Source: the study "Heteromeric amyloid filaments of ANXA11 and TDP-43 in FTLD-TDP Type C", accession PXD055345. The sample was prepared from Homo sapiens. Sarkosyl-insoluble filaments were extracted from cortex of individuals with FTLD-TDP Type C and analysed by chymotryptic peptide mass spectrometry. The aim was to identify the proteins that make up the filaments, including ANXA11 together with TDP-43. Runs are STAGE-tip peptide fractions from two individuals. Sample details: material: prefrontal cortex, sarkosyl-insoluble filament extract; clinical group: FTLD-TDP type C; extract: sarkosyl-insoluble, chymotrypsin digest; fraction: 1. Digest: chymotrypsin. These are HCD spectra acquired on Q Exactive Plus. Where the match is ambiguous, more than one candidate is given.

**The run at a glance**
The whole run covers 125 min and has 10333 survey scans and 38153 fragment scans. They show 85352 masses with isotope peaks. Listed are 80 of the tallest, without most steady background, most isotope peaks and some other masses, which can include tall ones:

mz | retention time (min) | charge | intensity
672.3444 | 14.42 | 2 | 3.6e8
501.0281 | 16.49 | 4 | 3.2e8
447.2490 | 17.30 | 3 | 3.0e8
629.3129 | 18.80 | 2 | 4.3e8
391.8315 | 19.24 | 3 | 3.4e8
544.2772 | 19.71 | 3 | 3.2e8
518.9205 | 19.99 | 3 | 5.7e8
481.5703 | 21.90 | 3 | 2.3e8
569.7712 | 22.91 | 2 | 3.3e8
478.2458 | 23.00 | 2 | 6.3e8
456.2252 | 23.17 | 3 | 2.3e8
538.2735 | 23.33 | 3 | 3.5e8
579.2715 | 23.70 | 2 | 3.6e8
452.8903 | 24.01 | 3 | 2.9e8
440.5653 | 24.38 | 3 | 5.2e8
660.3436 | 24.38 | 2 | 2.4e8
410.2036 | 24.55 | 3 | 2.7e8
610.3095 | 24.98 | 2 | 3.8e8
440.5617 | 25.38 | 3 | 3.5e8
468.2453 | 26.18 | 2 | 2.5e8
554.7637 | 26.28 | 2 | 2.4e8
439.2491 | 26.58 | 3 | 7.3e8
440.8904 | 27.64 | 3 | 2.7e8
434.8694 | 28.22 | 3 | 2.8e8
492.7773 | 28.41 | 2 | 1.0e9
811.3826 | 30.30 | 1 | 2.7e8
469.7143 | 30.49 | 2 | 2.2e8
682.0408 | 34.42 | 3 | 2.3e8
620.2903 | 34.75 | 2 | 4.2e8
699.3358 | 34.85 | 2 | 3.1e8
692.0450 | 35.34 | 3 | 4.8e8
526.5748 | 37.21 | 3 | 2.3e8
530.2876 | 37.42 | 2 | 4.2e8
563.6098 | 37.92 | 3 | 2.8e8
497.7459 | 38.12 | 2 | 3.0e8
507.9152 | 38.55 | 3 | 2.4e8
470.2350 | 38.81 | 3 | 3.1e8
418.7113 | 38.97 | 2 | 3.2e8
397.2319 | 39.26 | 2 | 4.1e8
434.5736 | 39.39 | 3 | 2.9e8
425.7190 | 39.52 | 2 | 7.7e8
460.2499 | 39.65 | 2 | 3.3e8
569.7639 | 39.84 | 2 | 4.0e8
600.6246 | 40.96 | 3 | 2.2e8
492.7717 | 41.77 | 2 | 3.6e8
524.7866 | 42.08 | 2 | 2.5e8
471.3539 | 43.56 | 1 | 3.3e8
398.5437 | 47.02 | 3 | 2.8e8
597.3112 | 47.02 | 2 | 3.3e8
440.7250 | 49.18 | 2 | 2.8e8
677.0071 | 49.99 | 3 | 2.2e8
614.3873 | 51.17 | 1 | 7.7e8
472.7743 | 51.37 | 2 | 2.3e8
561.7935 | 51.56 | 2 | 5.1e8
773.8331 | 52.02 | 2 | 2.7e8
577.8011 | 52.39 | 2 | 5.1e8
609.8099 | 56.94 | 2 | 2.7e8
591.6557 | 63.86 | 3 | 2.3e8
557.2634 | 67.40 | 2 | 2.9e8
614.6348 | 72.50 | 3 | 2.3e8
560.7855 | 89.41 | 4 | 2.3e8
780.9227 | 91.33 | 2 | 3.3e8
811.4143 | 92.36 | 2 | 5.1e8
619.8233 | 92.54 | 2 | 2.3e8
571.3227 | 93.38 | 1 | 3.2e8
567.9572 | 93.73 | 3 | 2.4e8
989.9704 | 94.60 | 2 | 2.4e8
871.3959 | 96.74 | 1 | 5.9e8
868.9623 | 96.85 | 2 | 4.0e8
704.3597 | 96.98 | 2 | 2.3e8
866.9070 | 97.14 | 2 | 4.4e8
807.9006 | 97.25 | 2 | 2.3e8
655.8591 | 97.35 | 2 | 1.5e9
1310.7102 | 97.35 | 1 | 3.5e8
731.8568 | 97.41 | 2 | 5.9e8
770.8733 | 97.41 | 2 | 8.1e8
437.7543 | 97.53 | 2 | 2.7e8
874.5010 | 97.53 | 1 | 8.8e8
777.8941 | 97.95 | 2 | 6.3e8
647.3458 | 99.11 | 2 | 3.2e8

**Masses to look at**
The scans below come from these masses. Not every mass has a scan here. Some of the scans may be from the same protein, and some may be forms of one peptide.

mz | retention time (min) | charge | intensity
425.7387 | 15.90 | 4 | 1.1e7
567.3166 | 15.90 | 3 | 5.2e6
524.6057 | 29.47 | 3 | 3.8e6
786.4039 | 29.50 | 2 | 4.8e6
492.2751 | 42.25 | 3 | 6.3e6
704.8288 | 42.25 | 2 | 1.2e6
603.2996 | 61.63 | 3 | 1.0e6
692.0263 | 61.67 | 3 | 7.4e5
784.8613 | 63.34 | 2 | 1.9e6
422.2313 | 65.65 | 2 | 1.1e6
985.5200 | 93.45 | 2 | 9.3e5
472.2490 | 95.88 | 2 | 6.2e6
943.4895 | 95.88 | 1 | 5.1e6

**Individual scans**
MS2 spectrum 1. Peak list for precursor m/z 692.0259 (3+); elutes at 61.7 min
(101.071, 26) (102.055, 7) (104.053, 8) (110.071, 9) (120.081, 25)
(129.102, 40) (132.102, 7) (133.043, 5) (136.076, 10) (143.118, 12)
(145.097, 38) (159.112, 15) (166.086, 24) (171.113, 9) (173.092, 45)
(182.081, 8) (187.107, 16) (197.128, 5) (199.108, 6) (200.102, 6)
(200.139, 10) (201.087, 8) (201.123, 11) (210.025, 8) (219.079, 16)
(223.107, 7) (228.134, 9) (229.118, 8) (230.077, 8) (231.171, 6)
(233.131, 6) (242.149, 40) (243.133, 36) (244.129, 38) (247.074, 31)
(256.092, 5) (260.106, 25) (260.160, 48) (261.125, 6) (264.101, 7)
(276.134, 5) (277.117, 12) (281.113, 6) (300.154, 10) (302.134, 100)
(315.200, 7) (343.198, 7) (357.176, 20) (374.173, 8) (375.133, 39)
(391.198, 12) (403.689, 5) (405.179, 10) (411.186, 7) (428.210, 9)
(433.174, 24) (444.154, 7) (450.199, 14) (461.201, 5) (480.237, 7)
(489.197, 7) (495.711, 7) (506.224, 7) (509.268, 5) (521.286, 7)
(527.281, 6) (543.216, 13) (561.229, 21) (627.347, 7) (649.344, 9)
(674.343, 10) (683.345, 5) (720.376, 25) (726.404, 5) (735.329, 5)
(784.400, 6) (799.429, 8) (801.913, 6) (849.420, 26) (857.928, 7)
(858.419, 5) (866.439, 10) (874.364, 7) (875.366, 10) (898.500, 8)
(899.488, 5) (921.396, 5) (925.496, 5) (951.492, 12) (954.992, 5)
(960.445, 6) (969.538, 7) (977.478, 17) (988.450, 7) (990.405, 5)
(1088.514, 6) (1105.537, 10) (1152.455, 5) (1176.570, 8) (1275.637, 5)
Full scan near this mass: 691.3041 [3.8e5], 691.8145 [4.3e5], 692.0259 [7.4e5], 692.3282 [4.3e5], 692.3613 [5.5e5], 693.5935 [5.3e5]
Candidates, best first:
  TAAVEAKQVAQQEAQRAQF: 99%
Protein: Prohibitin-2 (PHB2, Q99623)
Peak assignments:
166.086 → y1
521.286 → y4
649.344 → y5
720.376 → y6
849.420 → y7
977.478 → y8
1105.537 → y9
1176.570 → y10
1275.637 → y11
801.913 → y14++
866.439 → y15++
951.492 → y17++
173.092 → b2
244.129 → b3
343.198 → b4
799.429 → b8
898.500 → b9
969.538 → b10
954.992 → b18++
276.134 → y2-H2O
277.117 → y2-NH3
960.445 → y8-NH3
480.237 → y8-H2O++
1088.514 → y9-NH3
857.928 → y15-NH3++
145.097 → a2
315.200 → a4
242.149 → int(AAV)
300.154 → int(AVE)
101.071 → imm. Q
102.055 → imm. E
120.081 → imm. F

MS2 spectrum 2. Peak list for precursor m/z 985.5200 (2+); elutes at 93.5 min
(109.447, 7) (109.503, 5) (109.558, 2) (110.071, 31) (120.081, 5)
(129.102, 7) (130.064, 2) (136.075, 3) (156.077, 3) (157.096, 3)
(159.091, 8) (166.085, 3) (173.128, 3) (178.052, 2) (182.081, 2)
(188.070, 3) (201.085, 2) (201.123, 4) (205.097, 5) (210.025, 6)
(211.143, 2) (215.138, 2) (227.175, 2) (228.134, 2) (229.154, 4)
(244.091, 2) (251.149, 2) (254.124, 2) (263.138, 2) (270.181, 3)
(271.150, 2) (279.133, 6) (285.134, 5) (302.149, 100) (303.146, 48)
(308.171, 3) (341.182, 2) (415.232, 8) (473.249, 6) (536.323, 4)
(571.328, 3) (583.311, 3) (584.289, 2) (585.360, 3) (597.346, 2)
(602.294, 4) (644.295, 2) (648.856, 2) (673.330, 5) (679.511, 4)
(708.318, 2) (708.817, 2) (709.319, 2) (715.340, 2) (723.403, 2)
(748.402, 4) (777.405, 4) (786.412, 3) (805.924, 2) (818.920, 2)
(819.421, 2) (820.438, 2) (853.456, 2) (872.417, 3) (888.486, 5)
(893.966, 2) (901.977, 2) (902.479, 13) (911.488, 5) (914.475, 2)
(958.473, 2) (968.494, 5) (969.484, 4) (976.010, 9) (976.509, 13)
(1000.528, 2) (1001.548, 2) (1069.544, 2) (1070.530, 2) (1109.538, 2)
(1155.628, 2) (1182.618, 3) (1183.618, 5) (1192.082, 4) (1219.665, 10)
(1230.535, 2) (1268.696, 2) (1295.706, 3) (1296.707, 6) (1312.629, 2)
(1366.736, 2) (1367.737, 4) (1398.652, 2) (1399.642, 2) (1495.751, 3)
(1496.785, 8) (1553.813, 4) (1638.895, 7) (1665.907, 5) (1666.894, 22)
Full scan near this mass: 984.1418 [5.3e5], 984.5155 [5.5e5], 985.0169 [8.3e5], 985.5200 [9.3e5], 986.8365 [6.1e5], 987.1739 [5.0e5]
Candidates, best first:
  NRIGGVQQDTILAEGLHF via the M+2 peak: 99%
Protein: Prohibitin-2 (PHB2, Q99623)
Peak assignments:
166.085 → y1
303.146 → y2
473.249 → y4
602.294 → y5
673.330 → y6
786.412 → y7
1000.528 → y9
271.150 → b2
597.346 → b6
853.456 → b8
968.494 → b9
1069.544 → b10
1182.618 → b11
1295.706 → b12
1366.736 → b13
748.402 → b14++
1665.907 → b16
901.977 → b17++
285.134 → y2-H2O
584.289 → y5-H2O
254.124 → b2-NH3
583.311 → b11-NH3++
976.010 → precursor-NH3++
228.134 → int(IGG)
308.171 → int(GLH)
110.071 → imm. H
120.081 → imm. F
902.479 → b17++ isotope
976.509 → precursor-NH3++ isotope
1183.618 → b11 isotope
1296.707 → b12 isotope
1367.737 → b13 isotope

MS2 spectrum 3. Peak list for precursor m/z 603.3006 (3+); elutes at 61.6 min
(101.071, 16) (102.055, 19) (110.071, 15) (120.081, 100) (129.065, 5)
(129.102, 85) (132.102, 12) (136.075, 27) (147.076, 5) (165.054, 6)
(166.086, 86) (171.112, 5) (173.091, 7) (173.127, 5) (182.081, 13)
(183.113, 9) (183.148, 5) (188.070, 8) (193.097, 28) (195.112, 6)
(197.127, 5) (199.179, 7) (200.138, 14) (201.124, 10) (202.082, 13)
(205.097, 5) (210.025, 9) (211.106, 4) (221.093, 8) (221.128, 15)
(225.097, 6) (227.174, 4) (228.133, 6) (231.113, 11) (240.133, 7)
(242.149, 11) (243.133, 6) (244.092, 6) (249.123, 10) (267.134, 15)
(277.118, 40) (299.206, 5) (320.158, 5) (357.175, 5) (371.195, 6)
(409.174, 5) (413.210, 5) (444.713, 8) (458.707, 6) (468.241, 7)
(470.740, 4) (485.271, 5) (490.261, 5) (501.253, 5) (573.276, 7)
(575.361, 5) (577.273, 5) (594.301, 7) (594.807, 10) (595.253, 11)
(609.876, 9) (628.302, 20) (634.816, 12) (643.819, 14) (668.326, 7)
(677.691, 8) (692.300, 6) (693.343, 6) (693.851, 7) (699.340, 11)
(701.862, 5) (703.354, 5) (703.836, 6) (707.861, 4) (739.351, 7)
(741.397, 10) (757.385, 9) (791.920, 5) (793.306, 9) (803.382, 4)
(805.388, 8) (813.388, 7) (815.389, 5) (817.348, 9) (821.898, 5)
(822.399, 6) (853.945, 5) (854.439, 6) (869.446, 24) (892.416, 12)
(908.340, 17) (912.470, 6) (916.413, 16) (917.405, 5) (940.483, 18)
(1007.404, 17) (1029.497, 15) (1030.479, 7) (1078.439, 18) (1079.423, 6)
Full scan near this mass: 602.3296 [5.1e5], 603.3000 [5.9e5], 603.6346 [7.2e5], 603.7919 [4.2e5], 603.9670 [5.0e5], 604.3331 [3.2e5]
Candidates, best first:
  GYSHKDEVIKEVQEF: 99%
Protein: CD9 antigen (CD9, P21926)
Peak assignments:
166.086 → y1
221.093 → b2
573.276 → b5
817.348 → b7
409.174 → b7++
916.413 → b8
458.707 → b8++
1029.497 → b9
643.819 → b11++
693.343 → b12++
757.385 → b13++
821.898 → b14++
277.118 → y2-H2O
634.816 → b11-H2O++
813.388 → b14-NH3++
193.097 → a2
357.175 → int(EVQ)
485.271 → int(KEVQ)
101.071 → imm. Q
102.055 → imm. E
110.071 → imm. H
120.081 → imm. F
136.075 → imm. Y
693.851 → b12++ isotope
822.399 → b14++ isotope

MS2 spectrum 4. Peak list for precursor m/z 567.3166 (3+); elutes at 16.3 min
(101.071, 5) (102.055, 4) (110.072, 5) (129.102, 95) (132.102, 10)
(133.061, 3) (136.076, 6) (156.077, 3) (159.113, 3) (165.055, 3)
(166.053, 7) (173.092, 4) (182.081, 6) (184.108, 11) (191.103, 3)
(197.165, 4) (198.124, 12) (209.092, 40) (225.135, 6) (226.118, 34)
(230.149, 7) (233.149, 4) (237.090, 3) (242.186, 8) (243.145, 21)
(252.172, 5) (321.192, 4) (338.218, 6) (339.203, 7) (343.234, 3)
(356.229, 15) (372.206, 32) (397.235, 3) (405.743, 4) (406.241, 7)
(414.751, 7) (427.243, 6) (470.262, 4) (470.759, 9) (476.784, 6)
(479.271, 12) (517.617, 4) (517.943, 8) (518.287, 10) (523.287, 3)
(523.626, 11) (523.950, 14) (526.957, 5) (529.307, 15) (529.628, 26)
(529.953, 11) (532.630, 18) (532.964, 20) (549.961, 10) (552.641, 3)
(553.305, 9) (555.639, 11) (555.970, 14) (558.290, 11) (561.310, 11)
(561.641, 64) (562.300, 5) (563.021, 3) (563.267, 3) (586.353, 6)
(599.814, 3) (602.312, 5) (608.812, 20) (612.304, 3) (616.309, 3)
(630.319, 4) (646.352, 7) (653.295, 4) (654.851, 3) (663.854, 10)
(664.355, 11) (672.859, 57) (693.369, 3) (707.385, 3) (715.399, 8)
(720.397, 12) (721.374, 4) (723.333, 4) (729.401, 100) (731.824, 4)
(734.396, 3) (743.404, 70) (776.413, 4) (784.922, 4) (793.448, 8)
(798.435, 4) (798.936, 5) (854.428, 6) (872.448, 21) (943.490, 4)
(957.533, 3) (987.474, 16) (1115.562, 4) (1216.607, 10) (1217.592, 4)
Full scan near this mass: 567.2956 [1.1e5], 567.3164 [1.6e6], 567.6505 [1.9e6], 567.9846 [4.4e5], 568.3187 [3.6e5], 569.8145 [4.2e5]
Candidates, best first:
  NKLKTKDEPQRETL: 99%
Protein: CD9 antigen (CD9, P21926)
Peak assignments:
132.102 → y1
233.149 → y2
518.287 → y4
646.352 → y5
743.404 → y6
372.206 → y6++
872.448 → y7
987.474 → y8
1115.562 → y9
558.290 → y9++
1216.607 → y10
608.812 → y10++
672.859 → y11++
729.401 → y12++
793.448 → y13++
243.145 → b2
356.229 → b3
414.751 → b7++
957.533 → b8
479.271 → b8++
734.396 → b12++
784.922 → b13++
854.428 → y7-H2O
663.854 → y11-H2O++
720.397 → y12-H2O++
225.135 → b2-H2O
226.118 → b2-NH3
338.218 → b3-H2O
339.203 → b3-NH3
405.743 → b7-H2O++
406.241 → b7-NH3++
470.262 → b8-H2O++
470.759 → b8-NH3++
776.413 → b13-NH3++
561.310 → precursor-H2O+++
561.641 → precursor-NH3+++
230.149 → int(KT)
242.186 → int(KL)
343.234 → int(LKT)
101.071 → imm. Q
102.055 → imm. E
664.355 → y11-H2O++ isotope

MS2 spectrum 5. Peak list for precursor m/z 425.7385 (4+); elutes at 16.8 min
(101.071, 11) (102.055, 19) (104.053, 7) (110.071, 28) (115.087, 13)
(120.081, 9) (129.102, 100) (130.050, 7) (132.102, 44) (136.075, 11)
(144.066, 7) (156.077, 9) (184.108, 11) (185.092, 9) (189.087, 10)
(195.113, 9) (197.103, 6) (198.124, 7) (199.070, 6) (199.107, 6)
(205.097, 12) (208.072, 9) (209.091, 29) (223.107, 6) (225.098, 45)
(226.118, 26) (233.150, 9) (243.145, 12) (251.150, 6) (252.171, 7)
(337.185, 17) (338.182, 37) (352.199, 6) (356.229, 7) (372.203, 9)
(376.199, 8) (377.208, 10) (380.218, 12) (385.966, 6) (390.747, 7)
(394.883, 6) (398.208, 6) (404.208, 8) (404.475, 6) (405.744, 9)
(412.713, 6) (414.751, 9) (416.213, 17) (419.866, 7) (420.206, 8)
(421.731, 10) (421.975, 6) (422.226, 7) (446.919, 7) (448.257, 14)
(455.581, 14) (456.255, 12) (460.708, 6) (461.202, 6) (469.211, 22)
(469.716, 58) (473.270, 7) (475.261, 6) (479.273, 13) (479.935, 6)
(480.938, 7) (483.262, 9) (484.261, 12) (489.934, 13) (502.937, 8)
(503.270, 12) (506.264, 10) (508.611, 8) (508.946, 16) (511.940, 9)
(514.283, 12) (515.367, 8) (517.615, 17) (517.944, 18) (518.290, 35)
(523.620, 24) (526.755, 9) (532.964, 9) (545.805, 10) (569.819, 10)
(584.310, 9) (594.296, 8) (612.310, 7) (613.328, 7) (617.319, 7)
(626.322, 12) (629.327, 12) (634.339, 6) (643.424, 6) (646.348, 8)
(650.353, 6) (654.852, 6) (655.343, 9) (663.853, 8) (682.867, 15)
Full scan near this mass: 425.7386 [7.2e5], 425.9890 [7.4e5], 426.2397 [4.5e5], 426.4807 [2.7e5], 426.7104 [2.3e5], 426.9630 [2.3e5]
The same neutral mass as scan 4, at another charge and at about the same time. Recurring here: scan 4's b3, b7++, b8++, y1, y2, y4, y5 and y6++.
Candidates, best first:
  NKLKTKDEPQRETL: 99%
Protein: CD9 antigen (CD9, P21926)
Peak assignments:
132.102 → y1
233.150 → y2
518.290 → y4
646.348 → y5
372.203 → y6++
243.145 → b2
356.229 → b3
414.751 → b7++
479.273 → b8++
352.199 → b9+++
394.883 → b10+++
446.919 → b11+++
489.934 → b12+++
523.620 → b13+++
629.327 → y5-NH3
663.853 → y11-H2O++
226.118 → b2-NH3
405.744 → b7-H2O++
473.270 → int(KTKD)
612.310 → int(PQRET)
101.071 → imm. Q
102.055 → imm. E

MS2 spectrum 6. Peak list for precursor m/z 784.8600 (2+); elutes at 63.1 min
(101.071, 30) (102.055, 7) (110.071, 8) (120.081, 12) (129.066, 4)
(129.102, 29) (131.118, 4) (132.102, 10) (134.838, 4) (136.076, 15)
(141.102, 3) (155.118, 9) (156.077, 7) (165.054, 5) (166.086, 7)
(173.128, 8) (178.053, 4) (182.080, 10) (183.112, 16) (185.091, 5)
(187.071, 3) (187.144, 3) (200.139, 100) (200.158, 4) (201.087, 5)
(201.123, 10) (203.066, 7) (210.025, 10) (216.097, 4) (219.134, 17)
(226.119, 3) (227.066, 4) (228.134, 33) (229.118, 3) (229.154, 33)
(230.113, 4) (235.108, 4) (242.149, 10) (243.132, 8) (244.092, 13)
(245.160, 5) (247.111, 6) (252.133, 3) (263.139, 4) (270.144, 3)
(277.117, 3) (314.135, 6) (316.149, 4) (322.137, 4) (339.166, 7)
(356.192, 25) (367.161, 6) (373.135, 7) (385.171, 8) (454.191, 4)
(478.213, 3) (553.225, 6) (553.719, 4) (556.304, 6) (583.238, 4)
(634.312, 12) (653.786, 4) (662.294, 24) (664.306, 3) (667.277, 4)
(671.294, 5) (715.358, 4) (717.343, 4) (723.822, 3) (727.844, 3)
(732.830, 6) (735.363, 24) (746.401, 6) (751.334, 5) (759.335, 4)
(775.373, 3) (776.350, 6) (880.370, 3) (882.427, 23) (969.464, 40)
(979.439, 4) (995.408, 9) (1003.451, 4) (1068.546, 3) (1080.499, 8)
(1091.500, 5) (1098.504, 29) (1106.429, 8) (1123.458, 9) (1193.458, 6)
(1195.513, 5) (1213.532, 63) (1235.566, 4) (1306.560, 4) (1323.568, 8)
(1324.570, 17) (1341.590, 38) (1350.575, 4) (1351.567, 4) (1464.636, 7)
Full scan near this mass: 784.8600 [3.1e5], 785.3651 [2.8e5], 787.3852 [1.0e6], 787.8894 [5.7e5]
Candidates, best first:
  NLQDESFTRGSDSL: 99%
Protein: Prohibitin-2 (PHB2, Q99623)
Peak assignments:
132.102 → y1
219.134 → y2
478.213 → y5
634.312 → y6
735.363 → y7
882.427 → y8
969.464 → y9
1098.504 → y10
1213.532 → y11
1341.590 → y12
671.294 → y12++
727.844 → y13++
228.134 → b2
356.192 → b3
1091.500 → b9
1235.566 → b11
201.123 → y2-H2O
316.149 → y3-H2O
717.343 → y7-H2O
1080.499 → y10-H2O
1195.513 → y11-H2O
1323.568 → y12-H2O
1324.570 → y12-NH3
662.294 → y12-H2O++
339.166 → b3-NH3
454.191 → b4-NH3
583.238 → b5-NH3
200.139 → a2
776.350 → precursor-NH3++
203.066 → int(SD)
216.097 → int(QD-CO)
235.108 → int(SF)
242.149 → int(LQ)
244.092 → int(QD)
373.135 → int(QDE)
101.071 → imm. Q
102.055 → imm. E
120.081 → imm. F

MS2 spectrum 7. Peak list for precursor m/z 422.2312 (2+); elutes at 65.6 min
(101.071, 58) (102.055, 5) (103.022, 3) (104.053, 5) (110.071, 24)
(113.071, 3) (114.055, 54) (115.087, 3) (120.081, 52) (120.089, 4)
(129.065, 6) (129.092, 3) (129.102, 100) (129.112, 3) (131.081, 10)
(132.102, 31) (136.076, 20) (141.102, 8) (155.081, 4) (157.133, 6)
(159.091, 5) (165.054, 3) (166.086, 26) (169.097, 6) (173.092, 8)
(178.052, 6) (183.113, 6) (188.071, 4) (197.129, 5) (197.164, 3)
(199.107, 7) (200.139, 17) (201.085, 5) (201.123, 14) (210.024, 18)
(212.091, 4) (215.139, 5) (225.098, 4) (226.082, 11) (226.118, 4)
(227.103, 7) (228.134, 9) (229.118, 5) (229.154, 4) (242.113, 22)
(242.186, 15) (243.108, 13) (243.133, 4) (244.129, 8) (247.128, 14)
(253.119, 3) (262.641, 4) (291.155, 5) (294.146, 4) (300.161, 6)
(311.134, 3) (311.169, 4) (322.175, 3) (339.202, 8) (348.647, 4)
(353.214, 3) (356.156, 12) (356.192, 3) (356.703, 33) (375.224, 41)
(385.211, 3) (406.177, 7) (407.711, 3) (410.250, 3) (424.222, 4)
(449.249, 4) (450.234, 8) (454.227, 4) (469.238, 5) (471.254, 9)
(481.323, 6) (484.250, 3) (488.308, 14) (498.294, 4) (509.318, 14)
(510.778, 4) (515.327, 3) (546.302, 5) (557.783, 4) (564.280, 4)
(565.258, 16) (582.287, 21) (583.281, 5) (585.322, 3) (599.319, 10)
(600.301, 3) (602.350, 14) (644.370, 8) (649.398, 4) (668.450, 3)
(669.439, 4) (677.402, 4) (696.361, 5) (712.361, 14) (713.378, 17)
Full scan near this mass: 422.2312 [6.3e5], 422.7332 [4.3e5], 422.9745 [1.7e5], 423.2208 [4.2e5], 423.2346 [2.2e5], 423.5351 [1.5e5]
Candidates, best first:
  (ac)-AQNLKDL: 99%
Protein: Prohibitin-2 (PHB2, Q99623)
Peak assignments:
132.102 → y1
247.128 → y2
375.224 → y3
488.308 → y4
602.350 → y5
114.055 → b1
242.113 → b2
356.156 → b3
469.238 → b4
712.361 → b6
229.118 → y2-H2O
585.322 → y5-NH3
713.378 → y6-NH3
356.703 → y6-H2O++
356.192 → int(QNL)
471.254 → int(NLKD)
101.071 → imm. Q

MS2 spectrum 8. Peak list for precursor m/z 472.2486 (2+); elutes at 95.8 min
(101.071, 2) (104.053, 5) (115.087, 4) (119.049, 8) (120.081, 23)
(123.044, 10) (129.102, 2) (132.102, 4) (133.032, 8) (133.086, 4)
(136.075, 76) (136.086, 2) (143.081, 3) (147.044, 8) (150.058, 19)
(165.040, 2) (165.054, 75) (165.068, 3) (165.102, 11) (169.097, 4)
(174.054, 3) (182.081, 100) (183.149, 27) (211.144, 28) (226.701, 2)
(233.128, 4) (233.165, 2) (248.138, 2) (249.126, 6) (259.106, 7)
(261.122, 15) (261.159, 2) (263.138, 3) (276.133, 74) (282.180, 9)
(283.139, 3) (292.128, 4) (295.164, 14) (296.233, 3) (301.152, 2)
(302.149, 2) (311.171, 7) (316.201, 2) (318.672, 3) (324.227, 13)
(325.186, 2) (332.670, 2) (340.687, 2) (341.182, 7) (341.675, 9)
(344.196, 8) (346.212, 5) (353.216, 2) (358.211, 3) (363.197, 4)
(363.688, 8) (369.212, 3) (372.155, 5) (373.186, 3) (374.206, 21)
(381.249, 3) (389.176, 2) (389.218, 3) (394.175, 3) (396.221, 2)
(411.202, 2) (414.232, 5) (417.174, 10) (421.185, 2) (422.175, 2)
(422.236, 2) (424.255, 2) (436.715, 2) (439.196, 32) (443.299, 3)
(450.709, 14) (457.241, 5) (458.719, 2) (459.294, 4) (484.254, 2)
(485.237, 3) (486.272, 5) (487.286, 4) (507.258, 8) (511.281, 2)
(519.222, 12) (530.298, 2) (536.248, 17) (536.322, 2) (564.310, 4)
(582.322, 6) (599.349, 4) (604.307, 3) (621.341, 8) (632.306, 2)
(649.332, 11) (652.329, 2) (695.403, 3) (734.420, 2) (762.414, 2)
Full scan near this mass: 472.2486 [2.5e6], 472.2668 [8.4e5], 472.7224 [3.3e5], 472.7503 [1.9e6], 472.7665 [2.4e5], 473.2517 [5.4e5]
Candidates, best first:
  FQYPIIY: 85%
  other: 15%
Protein: Prohibitin-2 (PHB2, Q99623)
Peak assignments:
182.081 → y1
295.164 → y2
276.133 → b2
439.196 → b3
536.248 → b4
649.332 → b5
762.414 → b6
259.106 → b2-NH3
421.185 → b3-H2O
519.222 → b4-NH3
632.306 → b5-NH3
248.138 → a2
411.202 → a3
621.341 → a5
734.420 → a6
183.149 → int(PI-CO)
211.144 → int(PI)
233.128 → int(YP-CO)
261.122 → int(YP)
292.128 → int(QY)
324.227 → int(PII)
374.206 → int(YPI)
101.071 → imm. Q
120.081 → imm. F
136.075 → imm. Y

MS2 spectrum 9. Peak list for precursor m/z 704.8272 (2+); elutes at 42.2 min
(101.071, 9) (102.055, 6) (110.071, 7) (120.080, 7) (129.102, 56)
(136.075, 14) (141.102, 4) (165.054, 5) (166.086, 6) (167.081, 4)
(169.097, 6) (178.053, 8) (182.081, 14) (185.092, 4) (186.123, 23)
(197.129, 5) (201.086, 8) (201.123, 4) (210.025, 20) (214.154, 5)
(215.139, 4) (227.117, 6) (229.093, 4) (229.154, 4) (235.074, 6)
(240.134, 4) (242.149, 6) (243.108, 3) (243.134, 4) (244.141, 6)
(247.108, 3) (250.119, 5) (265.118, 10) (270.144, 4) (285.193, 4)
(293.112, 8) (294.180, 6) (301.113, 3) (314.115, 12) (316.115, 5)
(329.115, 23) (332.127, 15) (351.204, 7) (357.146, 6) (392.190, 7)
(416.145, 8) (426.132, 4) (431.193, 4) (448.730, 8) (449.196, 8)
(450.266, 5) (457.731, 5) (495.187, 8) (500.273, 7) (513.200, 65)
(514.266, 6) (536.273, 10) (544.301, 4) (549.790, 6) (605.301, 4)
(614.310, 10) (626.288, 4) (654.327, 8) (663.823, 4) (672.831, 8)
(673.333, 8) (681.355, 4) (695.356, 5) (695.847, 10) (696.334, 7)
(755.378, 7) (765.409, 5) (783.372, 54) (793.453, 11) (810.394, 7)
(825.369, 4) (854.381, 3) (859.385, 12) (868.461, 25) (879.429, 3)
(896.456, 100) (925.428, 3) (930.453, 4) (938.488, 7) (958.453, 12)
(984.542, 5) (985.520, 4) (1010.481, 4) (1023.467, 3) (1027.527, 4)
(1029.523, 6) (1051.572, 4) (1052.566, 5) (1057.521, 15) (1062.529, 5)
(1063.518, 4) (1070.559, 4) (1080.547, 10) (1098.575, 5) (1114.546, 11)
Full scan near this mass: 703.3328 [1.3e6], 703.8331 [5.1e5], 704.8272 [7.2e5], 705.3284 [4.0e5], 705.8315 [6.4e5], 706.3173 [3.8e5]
Candidates, best first:
  SRPNAQELPSM(ox)Y: 99%
Protein: Prohibitin-2 (PHB2, Q99623)
Peak assignments:
182.081 → y1
329.115 → y2
416.145 → y3
513.200 → y4
626.288 → y5
244.141 → b2
654.327 → b6
783.372 → b7
392.190 → b7++
896.456 → b8
448.730 → b8++
1080.547 → b10
265.118 → y2-CH4SO
495.187 → y4-H2O
227.117 → b2-NH3
879.429 → b8-NH3
1062.529 → b10-H2O
1063.518 → b10-NH3
755.378 → a7
868.461 → a8
672.831 → precursor-CH4SO++
314.115 → int(PSM(ox)-H2O)
332.127 → int(PSM(ox))
101.071 → imm. Q
102.055 → imm. E
136.075 → imm. Y
673.333 → precursor-CH4SO++ isotope

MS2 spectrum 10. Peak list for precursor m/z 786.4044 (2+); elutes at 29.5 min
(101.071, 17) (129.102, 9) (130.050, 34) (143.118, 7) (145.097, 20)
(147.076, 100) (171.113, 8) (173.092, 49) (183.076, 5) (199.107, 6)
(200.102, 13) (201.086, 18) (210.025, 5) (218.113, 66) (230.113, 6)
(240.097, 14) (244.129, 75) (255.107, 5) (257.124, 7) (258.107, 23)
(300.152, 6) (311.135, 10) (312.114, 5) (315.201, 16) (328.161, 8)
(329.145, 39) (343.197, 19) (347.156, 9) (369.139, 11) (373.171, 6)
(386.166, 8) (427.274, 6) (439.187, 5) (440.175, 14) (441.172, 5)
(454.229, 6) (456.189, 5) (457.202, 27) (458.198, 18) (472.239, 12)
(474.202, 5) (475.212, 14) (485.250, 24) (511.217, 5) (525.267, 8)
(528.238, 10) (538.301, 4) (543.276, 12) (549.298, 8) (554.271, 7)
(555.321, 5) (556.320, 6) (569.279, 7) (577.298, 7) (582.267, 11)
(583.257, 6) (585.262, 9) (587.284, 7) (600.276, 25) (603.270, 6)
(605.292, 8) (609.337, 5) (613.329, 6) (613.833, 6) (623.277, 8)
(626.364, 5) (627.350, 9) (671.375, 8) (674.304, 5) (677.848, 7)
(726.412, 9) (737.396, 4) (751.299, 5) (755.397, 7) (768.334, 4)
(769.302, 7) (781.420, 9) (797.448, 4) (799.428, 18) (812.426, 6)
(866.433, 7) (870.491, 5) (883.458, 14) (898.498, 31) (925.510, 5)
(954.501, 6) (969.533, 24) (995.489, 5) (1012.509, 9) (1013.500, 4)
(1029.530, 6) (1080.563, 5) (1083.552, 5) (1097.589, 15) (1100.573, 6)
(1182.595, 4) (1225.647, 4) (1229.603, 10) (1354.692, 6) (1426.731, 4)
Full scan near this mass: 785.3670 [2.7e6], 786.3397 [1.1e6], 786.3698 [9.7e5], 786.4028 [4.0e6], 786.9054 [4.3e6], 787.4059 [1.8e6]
Compared with scan 1, this peptide measures about 502.26 Da lighter. The peaks in common include scan 1's b2, b3, b4, b8, b9 and b10. Shifted by that mass: scan 1's y6 to 218.113 (y2 here), y7 to 347.156 (y3 here), y8 to 475.212 (y4 here), y9 to 603.270 (y5 here), y10 to 674.304 (y6 here).
Candidates, best first:
  TAAVEAKQVAQQEAQ: 99%
Protein: Prohibitin-2 (PHB2, Q99623)
Peak assignments:
147.076 → y1
218.113 → y2
347.156 → y3
475.212 → y4
603.270 → y5
674.304 → y6
1029.530 → y9
1100.573 → y10
1229.603 → y11
173.092 → b2
244.129 → b3
343.197 → b4
472.239 → b5
543.276 → b6
671.375 → b7
799.428 → b8
898.498 → b9
969.533 → b10
1097.589 → b11
549.298 → b11++
1225.647 → b12
613.329 → b12++
1354.692 → b13
677.848 → b13++
130.050 → y1-NH3
200.102 → y2-H2O
201.086 → y2-NH3
329.145 → y3-H2O
457.202 → y4-H2O
585.262 → y5-H2O
1012.509 → y9-NH3
454.229 → b5-H2O
525.267 → b6-H2O
781.420 → b8-H2O
1080.563 → b11-NH3
145.097 → a2
315.201 → a4
143.118 → int(AV-CO)
171.113 → int(AV)
230.113 → int(QE-CO)
240.097 → int(QE-H2O)
257.124 → int(QQ)
258.107 → int(QE)
300.152 → int(AVE)
328.161 → int(AQQ)
386.166 → int(QQE)
101.071 → imm. Q
613.833 → b12++ isotope

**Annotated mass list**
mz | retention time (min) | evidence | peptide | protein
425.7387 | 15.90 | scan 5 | NKLKTKDEPQRETL | CD9
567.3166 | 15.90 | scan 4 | NKLKTKDEPQRETL | CD9
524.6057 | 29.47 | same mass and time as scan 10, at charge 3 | TAAVEAKQVAQQEAQ | PHB2
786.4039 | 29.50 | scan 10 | TAAVEAKQVAQQEAQ | PHB2
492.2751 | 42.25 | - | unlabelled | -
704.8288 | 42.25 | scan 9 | SRPNAQELPSM(ox)Y | PHB2
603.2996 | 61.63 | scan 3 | GYSHKDEVIKEVQEF | CD9
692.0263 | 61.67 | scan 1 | TAAVEAKQVAQQEAQRAQF | PHB2
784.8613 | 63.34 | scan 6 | NLQDESFTRGSDSL | PHB2
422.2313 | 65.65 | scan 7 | (ac)-AQNLKDL | PHB2
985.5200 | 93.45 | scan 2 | NRIGGVQQDTILAEGLHF via the M+2 peak | PHB2
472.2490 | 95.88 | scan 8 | FQYPIIY | PHB2
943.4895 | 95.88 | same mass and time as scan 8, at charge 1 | FQYPIIY | PHB2

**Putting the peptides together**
- Scans 1, 2, 6, 7, 8, 9 and 10: 7 peptides of Prohibitin-2 (PHB2, Q99623). These scans cover residues 2-8, 53-70, 75-81, 110-121, 194-212 and 281-294 of its 299 residues.
- Scans 3, 4 and 5: 2 peptides of CD9 antigen (CD9, P21926). These scans cover residues 110-124 and 130-143 of its 228 residues.